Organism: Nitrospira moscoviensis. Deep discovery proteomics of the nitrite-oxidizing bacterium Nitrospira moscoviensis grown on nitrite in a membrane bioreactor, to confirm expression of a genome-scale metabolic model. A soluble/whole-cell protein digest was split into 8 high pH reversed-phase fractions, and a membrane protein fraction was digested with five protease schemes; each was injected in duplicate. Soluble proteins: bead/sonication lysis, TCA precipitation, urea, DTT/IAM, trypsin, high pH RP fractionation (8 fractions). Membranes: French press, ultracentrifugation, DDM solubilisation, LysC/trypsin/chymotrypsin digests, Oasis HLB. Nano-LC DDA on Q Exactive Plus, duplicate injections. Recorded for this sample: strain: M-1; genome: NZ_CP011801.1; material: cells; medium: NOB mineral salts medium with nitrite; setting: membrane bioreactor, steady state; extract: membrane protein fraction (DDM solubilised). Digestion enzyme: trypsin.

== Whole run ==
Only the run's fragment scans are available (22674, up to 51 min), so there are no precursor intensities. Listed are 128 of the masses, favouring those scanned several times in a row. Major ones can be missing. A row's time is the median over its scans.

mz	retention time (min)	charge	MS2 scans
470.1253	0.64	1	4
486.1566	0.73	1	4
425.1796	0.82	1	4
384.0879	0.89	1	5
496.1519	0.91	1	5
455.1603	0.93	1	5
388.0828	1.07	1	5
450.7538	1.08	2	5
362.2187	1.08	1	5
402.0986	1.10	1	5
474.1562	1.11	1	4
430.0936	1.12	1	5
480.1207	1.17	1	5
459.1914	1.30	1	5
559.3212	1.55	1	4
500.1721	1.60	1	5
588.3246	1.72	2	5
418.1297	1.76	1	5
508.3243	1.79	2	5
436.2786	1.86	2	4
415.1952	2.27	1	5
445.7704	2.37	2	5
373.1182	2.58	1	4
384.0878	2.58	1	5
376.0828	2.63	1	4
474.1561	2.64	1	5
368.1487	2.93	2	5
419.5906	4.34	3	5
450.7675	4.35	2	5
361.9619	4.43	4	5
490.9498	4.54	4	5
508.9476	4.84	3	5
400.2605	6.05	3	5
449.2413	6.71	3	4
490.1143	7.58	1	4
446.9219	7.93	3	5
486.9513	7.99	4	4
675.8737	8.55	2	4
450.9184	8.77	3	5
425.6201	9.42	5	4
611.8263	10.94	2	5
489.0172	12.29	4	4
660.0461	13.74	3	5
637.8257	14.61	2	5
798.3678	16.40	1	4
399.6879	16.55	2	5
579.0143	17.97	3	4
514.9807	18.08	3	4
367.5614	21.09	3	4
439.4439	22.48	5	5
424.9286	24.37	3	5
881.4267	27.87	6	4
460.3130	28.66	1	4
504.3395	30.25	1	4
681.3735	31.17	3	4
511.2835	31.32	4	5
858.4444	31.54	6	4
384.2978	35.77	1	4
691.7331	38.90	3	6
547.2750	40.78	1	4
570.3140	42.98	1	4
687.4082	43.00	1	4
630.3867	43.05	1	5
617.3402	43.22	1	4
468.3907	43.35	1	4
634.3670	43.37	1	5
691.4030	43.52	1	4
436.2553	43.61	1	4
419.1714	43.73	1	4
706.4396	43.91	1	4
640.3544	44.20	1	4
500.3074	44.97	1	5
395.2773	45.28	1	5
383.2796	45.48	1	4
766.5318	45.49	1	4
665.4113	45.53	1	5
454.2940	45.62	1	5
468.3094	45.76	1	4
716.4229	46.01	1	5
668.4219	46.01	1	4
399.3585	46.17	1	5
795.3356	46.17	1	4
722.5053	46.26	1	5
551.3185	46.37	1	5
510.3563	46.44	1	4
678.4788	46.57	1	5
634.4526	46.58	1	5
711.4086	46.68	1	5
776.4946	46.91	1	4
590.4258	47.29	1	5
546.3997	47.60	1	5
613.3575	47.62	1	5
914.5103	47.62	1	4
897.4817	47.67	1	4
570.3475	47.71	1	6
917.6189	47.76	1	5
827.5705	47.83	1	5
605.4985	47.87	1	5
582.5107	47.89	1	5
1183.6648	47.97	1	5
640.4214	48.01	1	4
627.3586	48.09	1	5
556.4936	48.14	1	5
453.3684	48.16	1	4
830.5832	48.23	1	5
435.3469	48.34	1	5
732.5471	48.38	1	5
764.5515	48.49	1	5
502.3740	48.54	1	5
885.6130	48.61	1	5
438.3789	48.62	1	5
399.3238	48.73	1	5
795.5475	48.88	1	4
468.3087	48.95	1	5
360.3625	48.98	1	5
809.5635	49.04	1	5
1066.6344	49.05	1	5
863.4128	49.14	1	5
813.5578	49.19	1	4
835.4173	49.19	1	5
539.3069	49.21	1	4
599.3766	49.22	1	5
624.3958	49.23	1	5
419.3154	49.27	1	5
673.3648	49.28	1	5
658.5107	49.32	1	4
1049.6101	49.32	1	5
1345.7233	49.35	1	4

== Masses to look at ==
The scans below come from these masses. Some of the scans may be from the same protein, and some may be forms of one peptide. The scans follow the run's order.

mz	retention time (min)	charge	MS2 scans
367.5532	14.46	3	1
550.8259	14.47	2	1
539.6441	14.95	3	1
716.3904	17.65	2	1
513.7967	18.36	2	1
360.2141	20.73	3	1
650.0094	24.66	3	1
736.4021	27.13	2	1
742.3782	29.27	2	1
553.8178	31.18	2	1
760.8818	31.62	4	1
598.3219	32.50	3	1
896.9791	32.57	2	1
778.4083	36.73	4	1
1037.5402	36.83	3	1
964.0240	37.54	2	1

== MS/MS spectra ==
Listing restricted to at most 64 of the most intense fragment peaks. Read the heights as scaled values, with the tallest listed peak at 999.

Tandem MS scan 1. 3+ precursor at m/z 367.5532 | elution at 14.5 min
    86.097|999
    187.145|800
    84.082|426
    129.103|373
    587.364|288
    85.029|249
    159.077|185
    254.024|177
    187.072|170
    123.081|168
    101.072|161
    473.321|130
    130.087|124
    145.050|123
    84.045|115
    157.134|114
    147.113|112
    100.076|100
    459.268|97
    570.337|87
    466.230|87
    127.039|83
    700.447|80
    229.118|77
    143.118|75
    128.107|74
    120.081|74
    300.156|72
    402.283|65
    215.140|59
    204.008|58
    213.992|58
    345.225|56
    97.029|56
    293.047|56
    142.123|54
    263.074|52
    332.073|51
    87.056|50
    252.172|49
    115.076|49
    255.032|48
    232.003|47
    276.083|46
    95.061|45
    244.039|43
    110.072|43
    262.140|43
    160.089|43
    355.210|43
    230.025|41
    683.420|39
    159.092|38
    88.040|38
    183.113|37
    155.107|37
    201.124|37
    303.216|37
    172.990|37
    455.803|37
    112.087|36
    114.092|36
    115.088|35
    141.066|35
Interpreted peaks: y1 (147.113) | y2 (303.216) | y3 (402.283) | y4 (473.321) | y5 (587.364) | y6 (700.447) | b2 (215.140) | y1-H2O (129.103) | y1-NH3 (130.087) | y5-NH3 (570.337) | y6-NH3 (683.420) | a2 (187.145) | LDA internal (300.156) | Imm-K-NH3 (84.082) | Imm-L/I (86.097) | Imm-N (87.056) | Imm-D (88.040) | Imm-R-NH3 (112.087)
Proposed sequence: TLDALNAVRK, probability 99%
Source protein: RNA polymerase sigma factor SigA (rpoD, A0A0K2G9K6)

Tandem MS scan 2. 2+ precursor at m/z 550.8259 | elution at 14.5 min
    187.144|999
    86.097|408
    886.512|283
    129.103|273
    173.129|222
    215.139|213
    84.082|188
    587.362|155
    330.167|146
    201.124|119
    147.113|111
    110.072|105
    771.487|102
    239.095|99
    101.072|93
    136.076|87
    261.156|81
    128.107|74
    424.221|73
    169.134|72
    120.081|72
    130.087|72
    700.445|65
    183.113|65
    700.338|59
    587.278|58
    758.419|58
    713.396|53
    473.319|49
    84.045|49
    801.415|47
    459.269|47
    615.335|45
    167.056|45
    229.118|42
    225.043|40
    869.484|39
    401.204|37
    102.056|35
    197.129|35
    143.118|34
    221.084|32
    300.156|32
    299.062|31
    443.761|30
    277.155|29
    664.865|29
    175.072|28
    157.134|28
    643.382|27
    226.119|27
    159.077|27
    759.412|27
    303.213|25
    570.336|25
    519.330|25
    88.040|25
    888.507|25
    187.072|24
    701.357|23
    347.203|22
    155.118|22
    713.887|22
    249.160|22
Same neutral mass as scan 1, at another charge and at about the same time. Recurring here: scan 1's b2, y1, y2, y4, y5 and y6.
Interpreted peaks: y1 (147.113) | y2 (303.213) | y4 (473.319) | y5 (587.362) | y6 (700.445) | y7 (771.487) | y8 (886.512) | y8++ (443.761) | b2 (215.139) | b3 (330.167) | b4 (401.204) | y1-H2O (129.103) | y1-NH3 (130.087) | y5-NH3 (570.336) | y8-NH3 (869.484) | b2-H2O (197.129) | a2 (187.144) | DA-CO internal (159.077) | DA internal (187.072) | LD-CO internal (201.124) | LD internal (229.118) | LDA internal (300.156) | Imm-K-NH3 (84.082) | Imm-L/I (86.097) | Imm-D (88.040)
Proposed sequence: TLDALNAVRK, probability 99%
Source protein: RNA polymerase sigma factor SigA (rpoD, A0A0K2G9K6)

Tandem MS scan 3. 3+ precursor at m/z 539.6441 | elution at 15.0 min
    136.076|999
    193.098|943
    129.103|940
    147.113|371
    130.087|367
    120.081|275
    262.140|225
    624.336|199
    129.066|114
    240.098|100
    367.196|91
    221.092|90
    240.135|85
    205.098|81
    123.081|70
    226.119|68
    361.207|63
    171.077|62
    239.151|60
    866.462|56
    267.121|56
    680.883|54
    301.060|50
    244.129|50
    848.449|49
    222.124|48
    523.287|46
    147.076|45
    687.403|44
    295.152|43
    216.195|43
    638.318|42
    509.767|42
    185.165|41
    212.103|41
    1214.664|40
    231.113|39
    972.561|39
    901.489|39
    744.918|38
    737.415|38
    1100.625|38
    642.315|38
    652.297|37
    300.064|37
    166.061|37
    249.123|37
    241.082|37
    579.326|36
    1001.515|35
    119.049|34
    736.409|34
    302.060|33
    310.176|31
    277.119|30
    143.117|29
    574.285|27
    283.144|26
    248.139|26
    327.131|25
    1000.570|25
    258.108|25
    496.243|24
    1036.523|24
Interpreted peaks: y1 (147.113) | y2 (262.140) | y3 (361.207) | y11++ (680.883) | y12++ (744.918) | b9++ (579.326) | y1-H2O (129.103) | y1-NH3 (130.087) | y2-H2O (244.129) | b2-H2O (239.151) | b2-NH3 (240.135) | Imm-F (120.081)
Proposed sequence: KQFELVRQQVVDK, probability 99%
Source protein: RNA polymerase sigma factor SigA (rpoD, A0A0K2G9K6)

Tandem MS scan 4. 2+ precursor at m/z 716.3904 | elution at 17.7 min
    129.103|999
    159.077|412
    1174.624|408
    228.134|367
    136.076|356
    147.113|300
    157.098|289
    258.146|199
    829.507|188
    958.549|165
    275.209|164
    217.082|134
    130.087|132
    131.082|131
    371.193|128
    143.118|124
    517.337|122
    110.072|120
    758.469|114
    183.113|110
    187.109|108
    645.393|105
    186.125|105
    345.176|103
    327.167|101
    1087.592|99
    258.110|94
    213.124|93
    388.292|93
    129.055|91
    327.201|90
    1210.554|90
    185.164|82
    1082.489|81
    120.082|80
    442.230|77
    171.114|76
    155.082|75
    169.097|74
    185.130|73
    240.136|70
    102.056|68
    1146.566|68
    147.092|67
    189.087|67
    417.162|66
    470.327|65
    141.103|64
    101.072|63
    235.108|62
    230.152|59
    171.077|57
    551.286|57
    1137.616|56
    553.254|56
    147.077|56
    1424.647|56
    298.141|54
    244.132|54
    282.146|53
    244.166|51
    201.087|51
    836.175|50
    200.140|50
Interpreted peaks: y1 (147.113) | y2 (275.209) | y3 (388.292) | y4 (517.337) | y5 (645.393) | y6 (758.469) | y7 (829.507) | y8 (958.549) | y9 (1087.592) | y10 (1174.624) | b2 (159.077) | b3 (258.146) | b4 (345.176) | y1-H2O (129.103) | y1-NH3 (130.087) | b3-H2O (240.136) | b4-H2O (327.167) | a2 (131.082) | a3 (230.152) | LQE internal (371.193) | SEEA internal (417.162) | EALQ internal (442.230) | Imm-Q (101.072) | Imm-E (102.056)
Proposed sequence: TGVSEEALQEIKK, probability 99%
Source protein: RNA polymerase sigma factor SigA (rpoD, A0A0K2G9K6)

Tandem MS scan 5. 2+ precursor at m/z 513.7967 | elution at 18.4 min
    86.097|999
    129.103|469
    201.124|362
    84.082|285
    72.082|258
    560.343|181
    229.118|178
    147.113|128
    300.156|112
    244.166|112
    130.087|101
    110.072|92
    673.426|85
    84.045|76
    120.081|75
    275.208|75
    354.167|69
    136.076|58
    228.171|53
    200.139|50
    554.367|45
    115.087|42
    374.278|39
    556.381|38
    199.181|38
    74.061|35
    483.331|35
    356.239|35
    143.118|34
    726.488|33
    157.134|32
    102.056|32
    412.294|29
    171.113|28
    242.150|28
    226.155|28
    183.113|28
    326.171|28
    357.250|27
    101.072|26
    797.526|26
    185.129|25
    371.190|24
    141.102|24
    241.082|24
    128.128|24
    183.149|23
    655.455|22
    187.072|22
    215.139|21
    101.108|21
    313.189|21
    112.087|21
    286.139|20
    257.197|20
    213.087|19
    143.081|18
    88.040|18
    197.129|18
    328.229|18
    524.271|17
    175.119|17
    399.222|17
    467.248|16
Interpreted peaks: y1 (147.113) | y2 (275.208) | y3 (374.278) | y5 (560.343) | y6 (673.426) | b2 (241.082) | b3 (354.167) | b4 (467.248) | b5 (524.271) | y1-H2O (129.103) | y1-NH3 (130.087) | y2-H2O (257.197) | y3-NH3 (357.250) | a1 (84.045) | a2 (213.087) | a3 (326.171) | LG-CO internal (143.118) | LG internal (171.113) | GE internal (187.072) | EV-CO internal (201.124) | VK internal (228.171) | EV internal (229.118) | GEV internal (286.139) | LGE internal (300.156) | LGEV internal (399.222) | Imm-V (72.082) | Imm-K-NH3 (84.082) | Imm-L/I (86.097) | Imm-Q (101.072) | Imm-K (101.108) | Imm-E (102.056)
Proposed sequence: [Gln->pyro-Glu]-QELLGEVKK, probability 99%
Source protein: RNA polymerase sigma factor SigA (rpoD, A0A0K2G9K6)

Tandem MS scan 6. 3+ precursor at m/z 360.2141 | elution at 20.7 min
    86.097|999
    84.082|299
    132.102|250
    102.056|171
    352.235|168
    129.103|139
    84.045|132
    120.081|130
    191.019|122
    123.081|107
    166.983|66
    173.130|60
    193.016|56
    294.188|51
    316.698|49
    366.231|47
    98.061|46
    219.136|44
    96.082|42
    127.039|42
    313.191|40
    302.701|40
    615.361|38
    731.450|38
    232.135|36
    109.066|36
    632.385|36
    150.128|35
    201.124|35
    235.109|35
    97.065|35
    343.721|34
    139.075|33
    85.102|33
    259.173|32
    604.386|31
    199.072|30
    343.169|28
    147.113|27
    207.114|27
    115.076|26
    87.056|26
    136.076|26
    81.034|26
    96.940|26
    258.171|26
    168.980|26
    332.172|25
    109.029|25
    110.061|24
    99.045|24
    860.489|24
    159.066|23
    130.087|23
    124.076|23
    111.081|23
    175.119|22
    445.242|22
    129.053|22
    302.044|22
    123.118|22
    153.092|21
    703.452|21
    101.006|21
Interpreted peaks: y1 (132.102) | y2 (219.136) | b5 (632.385) | b5++ (316.698) | b6 (731.450) | b6++ (366.231) | b7 (860.489) | y2-H2O (201.124) | b5-NH3 (615.361) | Imm-E-H2O (84.045) | Imm-K-NH3 (84.082) | Imm-L/I (86.097) | Imm-E (102.056) | Imm-F (120.081)
Proposed sequence: KLRSFVESL, probability 95%
Source protein: RNA polymerase sigma factor SigA (rpoD, A0A0K2G9K6)

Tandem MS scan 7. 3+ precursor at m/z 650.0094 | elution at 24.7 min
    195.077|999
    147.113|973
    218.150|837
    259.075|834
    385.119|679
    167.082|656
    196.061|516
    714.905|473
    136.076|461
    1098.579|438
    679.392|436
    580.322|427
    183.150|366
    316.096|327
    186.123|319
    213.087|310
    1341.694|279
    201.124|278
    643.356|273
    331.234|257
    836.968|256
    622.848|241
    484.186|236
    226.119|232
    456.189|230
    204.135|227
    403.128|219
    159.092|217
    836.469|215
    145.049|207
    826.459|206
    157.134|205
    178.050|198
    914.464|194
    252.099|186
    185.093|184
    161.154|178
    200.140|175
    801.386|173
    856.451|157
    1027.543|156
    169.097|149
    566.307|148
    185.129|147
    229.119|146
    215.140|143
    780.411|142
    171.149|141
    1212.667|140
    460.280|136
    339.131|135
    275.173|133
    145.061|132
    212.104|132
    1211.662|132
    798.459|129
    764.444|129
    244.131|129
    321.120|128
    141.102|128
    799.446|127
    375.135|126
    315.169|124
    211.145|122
Interpreted peaks: y1 (147.113) | y2 (218.150) | y3 (331.234) | y4 (460.280) | y10++ (566.307) | y11++ (622.848) | y12++ (679.392) | y13++ (714.905) | y14++ (764.444) | y16++ (836.469) | y2-H2O (200.140) | y2-NH3 (201.124) | y9-NH3 (1027.543) | y15-NH3++ (799.446) | b2-CH4SO (213.087) | b2-H2O (259.075) | b3-H2O (316.096) | b4-H2O (403.128) | GSV-H2O internal (226.119) | GSV internal (244.131) | GSVA internal (315.169) | y16++ M+1 (836.968)
Proposed sequence: EM[Oxidation]GSVALLSREGEIEIAK, probability 99%
Source protein: RNA polymerase sigma factor SigA (rpoD, A0A0K2G9K6)

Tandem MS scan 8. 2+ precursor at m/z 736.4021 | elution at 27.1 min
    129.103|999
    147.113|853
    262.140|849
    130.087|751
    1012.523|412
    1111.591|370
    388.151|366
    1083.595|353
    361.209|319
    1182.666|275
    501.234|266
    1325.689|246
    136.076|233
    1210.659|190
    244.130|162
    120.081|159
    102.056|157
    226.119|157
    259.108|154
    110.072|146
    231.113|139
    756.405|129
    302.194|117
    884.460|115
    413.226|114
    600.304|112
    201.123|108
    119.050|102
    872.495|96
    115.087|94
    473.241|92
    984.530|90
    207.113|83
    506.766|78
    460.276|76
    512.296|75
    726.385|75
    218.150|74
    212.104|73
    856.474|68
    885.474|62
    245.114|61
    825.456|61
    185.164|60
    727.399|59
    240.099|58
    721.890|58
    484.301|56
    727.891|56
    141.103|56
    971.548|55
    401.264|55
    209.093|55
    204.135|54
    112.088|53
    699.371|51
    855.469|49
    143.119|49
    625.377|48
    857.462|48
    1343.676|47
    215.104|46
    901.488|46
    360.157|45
Against scan 3, the neutral mass is about 145.12 Da lighter. Shared peaks include that scan's y1, y2 and y3. Moved by the same mass, divided by the ion's charge: scan 3's b9++ to 506.766 (b8++ here).
Interpreted peaks: y1 (147.113) | y2 (262.140) | y3 (361.209) | y4 (460.276) | y7 (872.495) | b2 (259.108) | b3 (388.151) | b4 (501.234) | b5 (600.304) | b6 (756.405) | b7 (884.460) | b8 (1012.523) | b8++ (506.766) | b9 (1111.591) | b10 (1210.659) | b11 (1325.689) | y1-H2O (129.103) | y1-NH3 (130.087) | y2-H2O (244.130) | y2-NH3 (245.114) | y6-NH3 (699.371) | y7-NH3 (855.469) | a2 (231.113) | a3 (360.157) | a4 (473.241) | a7 (856.474) | a8 (984.530) | a9 (1083.595) | a10 (1182.666) | parent-H2O++ (727.399) | parent-NH3++ (727.891) | VD internal (215.104) | RQQ internal (413.226) | VRQQ internal (512.296) | Imm-E (102.056) | Imm-R-NH3 (112.088) | Imm-F (120.081)
Proposed sequence: [Gln->pyro-Glu]-QFELVRQQVVDK, probability 99%
Source protein: RNA polymerase sigma factor SigA (rpoD, A0A0K2G9K6)

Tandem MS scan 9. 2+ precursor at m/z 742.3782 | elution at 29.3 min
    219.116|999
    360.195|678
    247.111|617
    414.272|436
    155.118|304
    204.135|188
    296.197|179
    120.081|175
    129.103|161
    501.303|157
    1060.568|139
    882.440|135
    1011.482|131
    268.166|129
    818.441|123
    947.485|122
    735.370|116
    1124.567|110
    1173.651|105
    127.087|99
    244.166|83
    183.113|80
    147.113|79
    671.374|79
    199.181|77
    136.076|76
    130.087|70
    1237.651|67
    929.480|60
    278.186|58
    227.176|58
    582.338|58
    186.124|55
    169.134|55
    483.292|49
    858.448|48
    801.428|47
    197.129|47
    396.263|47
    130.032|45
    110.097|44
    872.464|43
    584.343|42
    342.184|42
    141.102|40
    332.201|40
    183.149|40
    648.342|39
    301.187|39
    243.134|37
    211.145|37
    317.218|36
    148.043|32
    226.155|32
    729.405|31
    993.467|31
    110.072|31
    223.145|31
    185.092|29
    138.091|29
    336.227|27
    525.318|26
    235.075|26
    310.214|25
Interpreted peaks: y1 (147.113) | y2 (204.135) | y3 (317.218) | y4 (414.272) | y5 (501.303) | y6 (648.342) | y7 (735.370) | y8 (882.440) | y9 (1011.482) | y10 (1124.567) | y11 (1237.651) | b2 (247.111) | b3 (360.195) | y1-H2O (129.103) | y1-NH3 (130.087) | y2-H2O (186.124) | y4-H2O (396.263) | y5-H2O (483.292) | y6-CH4SO (584.343) | y7-CH4SO (671.374) | y8-CH4SO (818.441) | y9-CH4SO (947.485) | y9-H2O (993.467) | y10-CH4SO (1060.568) | y11-CH4SO (1173.651) | b2-CH4SO (183.113) | b3-CH4SO (296.197) | b3-H2O (342.184) | a2 (219.116) | a3 (332.201) | PL-CO internal (183.149) | SP internal (185.092) | LL-CO internal (199.181) | PL internal (211.145) | LL internal (227.176) | SM[Oxidation] internal (235.075) | LE internal (243.134) | PLG internal (268.166) | Imm-F (120.081)
Proposed sequence: M[Oxidation]VLLEFSM[Oxidation]SPLGK, probability 90%
Source protein: Thiamine-binding protein domain-containing protein (NITMOv2_1746, A0A0K2GB19)

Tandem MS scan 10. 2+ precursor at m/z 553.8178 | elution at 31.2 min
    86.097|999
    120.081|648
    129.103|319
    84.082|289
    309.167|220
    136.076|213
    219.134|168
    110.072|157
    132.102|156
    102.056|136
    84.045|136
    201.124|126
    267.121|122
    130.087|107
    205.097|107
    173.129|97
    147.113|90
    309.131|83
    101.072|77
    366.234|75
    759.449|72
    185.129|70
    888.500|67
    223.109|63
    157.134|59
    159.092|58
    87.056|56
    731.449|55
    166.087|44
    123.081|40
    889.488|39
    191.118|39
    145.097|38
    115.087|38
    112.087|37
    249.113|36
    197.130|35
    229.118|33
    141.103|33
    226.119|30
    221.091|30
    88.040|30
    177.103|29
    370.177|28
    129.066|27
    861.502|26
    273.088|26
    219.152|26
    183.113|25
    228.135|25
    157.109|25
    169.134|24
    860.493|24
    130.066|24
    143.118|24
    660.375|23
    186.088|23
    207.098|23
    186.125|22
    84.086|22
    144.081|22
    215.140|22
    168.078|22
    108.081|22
Interpreted peaks: y1 (132.102) | y2 (219.134) | b5 (660.375) | b6 (759.449) | b7 (888.500) | y2-H2O (201.124) | a7 (860.493) | Imm-E-H2O (84.045) | Imm-K-NH3 (84.082) | Imm-L/I (86.097) | Imm-E (102.056) | Imm-R-NH3 (112.087) | Imm-F (120.081) | a7 M+1 (861.502)
Proposed sequence: KLRS[Formyl]FVESL, probability 30%; alternatively K[Formyl]LRSFVESL, probability 10%
The fragments leave the site open.
Source protein: RNA polymerase sigma factor SigA (rpoD, A0A0K2G9K6), if the peptide is right

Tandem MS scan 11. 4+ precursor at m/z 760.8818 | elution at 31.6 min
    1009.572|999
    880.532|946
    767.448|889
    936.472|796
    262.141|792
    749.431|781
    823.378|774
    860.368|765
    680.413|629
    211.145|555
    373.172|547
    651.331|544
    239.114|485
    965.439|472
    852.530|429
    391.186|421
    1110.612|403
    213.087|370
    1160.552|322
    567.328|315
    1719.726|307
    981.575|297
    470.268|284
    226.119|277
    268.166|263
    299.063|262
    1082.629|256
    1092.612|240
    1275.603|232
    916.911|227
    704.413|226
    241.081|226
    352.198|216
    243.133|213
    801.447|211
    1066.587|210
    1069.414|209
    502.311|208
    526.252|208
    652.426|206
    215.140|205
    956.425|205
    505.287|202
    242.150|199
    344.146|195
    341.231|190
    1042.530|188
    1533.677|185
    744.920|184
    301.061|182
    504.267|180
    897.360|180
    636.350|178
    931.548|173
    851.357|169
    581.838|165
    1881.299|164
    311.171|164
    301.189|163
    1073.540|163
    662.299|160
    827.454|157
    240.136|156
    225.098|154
Interpreted peaks: y2 (262.141) | y3 (391.186) | y4 (504.267) | y5 (651.331) | y7 (823.378) | y8 (936.472) | y9 (1073.540) | y10 (1160.552) | y11 (1275.603) | y13 (1533.677) | y15 (1719.726) | y15++ (860.368) | y16++ (916.911) | y17++ (965.439) | b3 (341.231) | b4 (470.268) | b5 (567.328) | b6 (680.413) | b7 (767.448) | b8 (880.532) | b9 (1009.572) | b9++ (505.287) | b10 (1110.612) | y3-H2O (373.172) | y15-H2O++ (851.357) | y17-H2O++ (956.425) | b7-H2O (749.431) | b10-H2O (1092.612) | b14-H2O++ (744.920) | a8 (852.530) | a9 (981.575) | a10 (1082.629) | PI internal (211.145) | LE-CO internal (215.140) | SH internal (225.098) | LE internal (243.133) | PIG internal (268.166) | PIGEE internal (526.252)
Proposed sequence: IAREPISLETPIGEEEDSHLGDFIEDK isolated at M+1, probability 99%
Source protein: RNA polymerase sigma factor SigA (rpoD, A0A0K2G9K6)

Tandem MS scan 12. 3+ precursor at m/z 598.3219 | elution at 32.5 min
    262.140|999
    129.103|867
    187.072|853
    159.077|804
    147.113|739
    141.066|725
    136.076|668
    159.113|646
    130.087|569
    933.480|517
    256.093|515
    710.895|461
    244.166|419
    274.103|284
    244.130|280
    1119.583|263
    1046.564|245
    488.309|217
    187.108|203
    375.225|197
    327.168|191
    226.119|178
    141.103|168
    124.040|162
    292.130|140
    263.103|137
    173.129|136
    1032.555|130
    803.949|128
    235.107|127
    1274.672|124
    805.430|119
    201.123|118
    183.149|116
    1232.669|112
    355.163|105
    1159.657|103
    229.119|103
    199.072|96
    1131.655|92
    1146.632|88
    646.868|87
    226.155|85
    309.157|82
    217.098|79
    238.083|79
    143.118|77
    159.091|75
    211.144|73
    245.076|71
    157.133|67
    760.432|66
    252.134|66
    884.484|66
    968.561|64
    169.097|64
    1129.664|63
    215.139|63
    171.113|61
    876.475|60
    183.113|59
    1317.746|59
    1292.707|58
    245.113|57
Interpreted peaks: y1 (147.113) | y2 (262.140) | y3 (375.225) | y4 (488.309) | y10 (1129.664) | y11++ (646.868) | y13++ (710.895) | y14++ (760.432) | y15++ (803.949) | b2 (187.072) | b3 (274.103) | y1-H2O (129.103) | y1-NH3 (130.087) | y2-H2O (244.130) | y2-NH3 (245.113) | b3-H2O (256.093) | b4-H2O (355.163) | a2 (159.077) | VA-CO internal (143.118) | SV-CO internal (159.113) | SV-H2O internal (169.097) | VA internal (171.113) | SL-CO internal (173.129) | SL-H2O internal (183.113) | SV internal (187.108) | SL internal (201.123) | LD internal (229.119) | AY internal (235.107) | GAY internal (292.130) | Imm-Y (136.076)
Proposed sequence: GESVGAYVARSLDIIDK, probability 99%
Source protein: Thiamine-binding protein domain-containing protein (NITMOv2_1746, A0A0K2GB19)

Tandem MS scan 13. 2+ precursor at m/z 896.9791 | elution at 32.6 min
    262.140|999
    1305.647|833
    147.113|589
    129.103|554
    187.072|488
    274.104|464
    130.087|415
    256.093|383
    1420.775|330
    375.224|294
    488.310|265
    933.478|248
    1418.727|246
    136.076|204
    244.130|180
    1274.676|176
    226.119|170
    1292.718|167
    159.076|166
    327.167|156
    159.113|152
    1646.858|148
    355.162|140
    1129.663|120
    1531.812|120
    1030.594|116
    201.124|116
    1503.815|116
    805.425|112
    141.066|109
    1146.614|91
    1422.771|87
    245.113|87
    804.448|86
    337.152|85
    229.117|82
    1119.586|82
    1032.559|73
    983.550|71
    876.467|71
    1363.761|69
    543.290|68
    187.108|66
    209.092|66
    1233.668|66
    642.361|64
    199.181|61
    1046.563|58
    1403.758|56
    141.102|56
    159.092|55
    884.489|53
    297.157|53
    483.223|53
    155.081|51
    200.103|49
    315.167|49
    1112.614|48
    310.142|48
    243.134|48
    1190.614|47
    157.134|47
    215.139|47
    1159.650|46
Same neutral mass as scan 12, at another charge and at about the same time. Recurring here: that scan's b2, b3, y1, y2, y3, y4 and y10.
Interpreted peaks: y1 (147.113) | y2 (262.140) | y3 (375.224) | y4 (488.310) | y9 (1030.594) | y10 (1129.663) | y11 (1292.718) | y12 (1363.761) | y13 (1420.775) | b2 (187.072) | b3 (274.104) | b12 (1190.614) | b13 (1305.647) | b14 (1418.727) | b15 (1531.812) | b16 (1646.858) | y1-H2O (129.103) | y1-NH3 (130.087) | y2-H2O (244.130) | y2-NH3 (245.113) | y13-NH3 (1403.758) | b3-H2O (256.093) | b4-H2O (355.162) | b6-H2O (483.223) | a2 (159.076) | a15 (1503.815) | SV-CO internal (159.113) | SV internal (187.108) | SL internal (201.124) | LD internal (229.117) | SVGA internal (315.167) | Imm-Y (136.076)
Proposed sequence: GESVGAYVARSLDIIDK, probability 99%
Source protein: Thiamine-binding protein domain-containing protein (NITMOv2_1746, A0A0K2GB19)

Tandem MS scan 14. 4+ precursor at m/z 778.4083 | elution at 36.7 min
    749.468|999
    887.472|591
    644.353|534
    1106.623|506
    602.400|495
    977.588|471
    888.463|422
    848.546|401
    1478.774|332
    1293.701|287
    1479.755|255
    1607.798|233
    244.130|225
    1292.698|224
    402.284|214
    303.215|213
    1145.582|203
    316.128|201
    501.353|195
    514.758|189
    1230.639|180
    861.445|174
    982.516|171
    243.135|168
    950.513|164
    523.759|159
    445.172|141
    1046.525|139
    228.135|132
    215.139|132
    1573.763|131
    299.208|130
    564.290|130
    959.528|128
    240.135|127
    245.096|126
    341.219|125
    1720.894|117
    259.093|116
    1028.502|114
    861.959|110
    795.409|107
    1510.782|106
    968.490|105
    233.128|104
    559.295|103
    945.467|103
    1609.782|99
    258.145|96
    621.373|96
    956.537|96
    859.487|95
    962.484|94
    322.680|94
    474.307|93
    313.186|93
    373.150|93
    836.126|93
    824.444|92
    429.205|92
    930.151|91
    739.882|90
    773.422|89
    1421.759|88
Interpreted peaks: y2 (303.215) | y3 (402.284) | y4 (501.353) | y5 (602.400) | y6 (749.468) | y7 (848.546) | y8 (977.588) | y9 (1106.623) | y10 (1292.698) | y11 (1421.759) | y12 (1478.774) | y12++ (739.882) | y13 (1607.798) | y14 (1720.894) | b3 (244.130) | b7 (773.422) | b8 (887.472) | y13-H2O++ (795.409) | LE-CO internal (215.139) | LN internal (228.135) | GTV-H2O internal (240.135) | LE internal (243.135) | PM[Oxidation] internal (245.096) | GTV internal (258.145) | EE internal (259.093) | EW internal (316.128) | GEW internal (373.150) | EWE internal (445.172) | PYRLN internal (644.353) | y10 M+1 (1293.701)
Proposed sequence: SGVPYRLNPM[Oxidation]GTVLEGEWEEVFTVVRK isolated at M+2, probability 90%; alternatively SGVPYRLN[Deamidated]PM[Oxidation]GTVLEGEWEEVFTVVRK isolated at M+1, probability 5%
Either deamidation, or the instrument picked a heavier isotope.
Source protein: Thiamine-binding protein domain-containing protein (NITMOv2_1746, A0A0K2GB19)

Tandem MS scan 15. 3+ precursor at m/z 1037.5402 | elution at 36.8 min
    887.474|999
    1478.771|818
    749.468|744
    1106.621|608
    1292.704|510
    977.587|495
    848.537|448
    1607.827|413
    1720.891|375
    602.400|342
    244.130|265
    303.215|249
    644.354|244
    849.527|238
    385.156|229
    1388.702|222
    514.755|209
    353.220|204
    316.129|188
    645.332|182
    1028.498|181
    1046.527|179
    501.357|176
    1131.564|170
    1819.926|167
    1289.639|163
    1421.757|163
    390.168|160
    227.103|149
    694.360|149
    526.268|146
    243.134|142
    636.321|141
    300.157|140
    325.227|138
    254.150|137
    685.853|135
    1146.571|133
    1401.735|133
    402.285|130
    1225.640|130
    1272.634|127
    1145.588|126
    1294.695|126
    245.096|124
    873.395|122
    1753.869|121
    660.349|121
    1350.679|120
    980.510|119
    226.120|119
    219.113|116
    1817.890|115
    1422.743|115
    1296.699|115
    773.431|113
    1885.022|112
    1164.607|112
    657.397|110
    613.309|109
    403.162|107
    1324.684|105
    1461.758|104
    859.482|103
Interpreted peaks: y2 (303.215) | y3 (402.285) | y4 (501.357) | y5 (602.400) | y6 (749.468) | y7 (848.537) | y8 (977.587) | y9 (1106.621) | y10 (1292.704) | y11 (1421.757) | y12 (1478.771) | y13 (1607.827) | y14 (1720.891) | b3 (244.130) | b6 (660.349) | b7 (773.431) | b8 (887.474) | b10 (1131.564) | b12 (1289.639) | b13 (1388.702) | y12-NH3 (1461.758) | y17-H2O++ (980.510) | b3-H2O (226.120) | b12-CH4SO (1225.640) | b12-H2O++ (636.321) | b13-H2O++ (685.853) | a8 (859.482) | LE internal (243.134) | PM[Oxidation] internal (245.096) | GVP internal (254.150) | LEG internal (300.157) | EW internal (316.129) | PYRLN internal (644.354)
Proposed sequence: SGVPYRLNPM[Oxidation]GTVLEGEWEEVFTVVRK isolated at M+2, probability 99%
Source protein: Thiamine-binding protein domain-containing protein (NITMOv2_1746, A0A0K2GB19)

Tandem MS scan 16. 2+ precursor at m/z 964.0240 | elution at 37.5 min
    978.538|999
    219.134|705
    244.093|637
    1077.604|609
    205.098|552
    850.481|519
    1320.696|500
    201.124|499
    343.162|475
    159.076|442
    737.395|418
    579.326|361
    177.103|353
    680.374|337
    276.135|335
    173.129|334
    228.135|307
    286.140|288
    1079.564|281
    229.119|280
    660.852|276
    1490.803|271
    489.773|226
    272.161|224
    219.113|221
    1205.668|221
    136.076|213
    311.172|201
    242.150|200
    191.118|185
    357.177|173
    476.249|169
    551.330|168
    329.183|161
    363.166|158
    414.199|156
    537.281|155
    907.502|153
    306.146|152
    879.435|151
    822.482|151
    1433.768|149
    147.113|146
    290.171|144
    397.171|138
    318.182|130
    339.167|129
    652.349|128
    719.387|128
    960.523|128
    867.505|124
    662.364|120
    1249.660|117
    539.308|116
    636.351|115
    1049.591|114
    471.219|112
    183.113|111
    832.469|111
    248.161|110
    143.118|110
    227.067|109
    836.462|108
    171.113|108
Interpreted peaks: y2 (219.134) | y3 (290.171) | b3 (242.150) | b4 (329.183) | b6 (579.326) | b7 (680.374) | b8 (737.395) | b9 (850.481) | b10 (978.538) | b10++ (489.773) | b11 (1077.604) | b11++ (539.308) | b12 (1205.668) | b13 (1320.696) | b13++ (660.852) | b14 (1433.768) | b15 (1490.803) | y2-H2O (201.124) | y3-H2O (272.161) | y5-H2O (476.249) | b4-H2O (311.172) | b7-H2O (662.364) | b8-H2O (719.387) | b9-H2O (832.469) | b10-H2O (960.523) | a6 (551.330) | a9 (822.482) | GI-CO internal (143.118) | TG internal (159.076) | GI internal (171.113) | GF-CO internal (177.103) | FA-CO internal (191.118) | GF internal (205.098) | FA internal (219.113) | QV internal (228.135) | DL internal (229.119) | QD internal (244.093) | GFA internal (276.135) | DLG internal (286.140) | FAS internal (306.146) | LGF internal (318.182) | VQD internal (343.162) | QDL internal (357.177) | GFAS internal (363.166) | QDLG internal (414.199) | QVQD internal (471.219)
Proposed sequence: AGISLHTGLQVQDLGFASL, probability 99%
Source protein: Putative Tn7-like transposition protein C (NITMOv2_0118, A0A0K2G6J0)

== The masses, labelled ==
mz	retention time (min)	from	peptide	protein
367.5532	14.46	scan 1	TLDALNAVRK	rpoD
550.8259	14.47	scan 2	TLDALNAVRK	rpoD
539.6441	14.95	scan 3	KQFELVRQQVVDK	rpoD
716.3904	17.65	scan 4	TGVSEEALQEIKK	rpoD
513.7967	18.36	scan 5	[Gln->pyro-Glu]-QELLGEVKK	rpoD
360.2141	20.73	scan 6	KLRSFVESL	rpoD
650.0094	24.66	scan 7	EM[Oxidation]GSVALLSREGEIEIAK	rpoD
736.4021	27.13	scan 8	[Gln->pyro-Glu]-QFELVRQQVVDK	rpoD
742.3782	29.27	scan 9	M[Oxidation]VLLEFSM[Oxidation]SPLGK	Thiamine-binding protein domain-containing protein (A0A0K2GB19)
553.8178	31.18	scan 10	KLRS[Formyl]FVESL (only a guess)	rpoD, if the peptide is right
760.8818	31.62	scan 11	IAREPISLETPIGEEEDSHLGDFIEDK isolated at M+1	rpoD
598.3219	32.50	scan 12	GESVGAYVARSLDIIDK	Thiamine-binding protein domain-containing protein (A0A0K2GB19)
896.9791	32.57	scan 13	GESVGAYVARSLDIIDK	Thiamine-binding protein domain-containing protein (A0A0K2GB19)
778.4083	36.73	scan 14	SGVPYRLNPM[Oxidation]GTVLEGEWEEVFTVVRK isolated at M+2	Thiamine-binding protein domain-containing protein (A0A0K2GB19)
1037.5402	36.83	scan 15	SGVPYRLNPM[Oxidation]GTVLEGEWEEVFTVVRK isolated at M+2	Thiamine-binding protein domain-containing protein (A0A0K2GB19)
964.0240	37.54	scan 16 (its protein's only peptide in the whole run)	AGISLHTGLQVQDLGFASL	Putative Tn7-like transposition protein C (A0A0K2G6J0) (rests on one peptide)

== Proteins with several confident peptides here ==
- Scans 1, 2, 3, 4, 5, 6, 7, 8 and 11: 8 peptides of RNA polymerase sigma factor SigA (rpoD, A0A0K2G9K6). These scans cover residues 4-12, 113-130, 198-207, 234-246, 313-325, 491-517 and 597-605 of its 605 residues. Scan 10 may belong here too.
- Scans 9, 12, 13, 14 and 15: 3 peptides of Thiamine-binding protein domain-containing protein (NITMOv2_1746, A0A0K2GB19). These scans cover residues 1-57 of its 102 residues.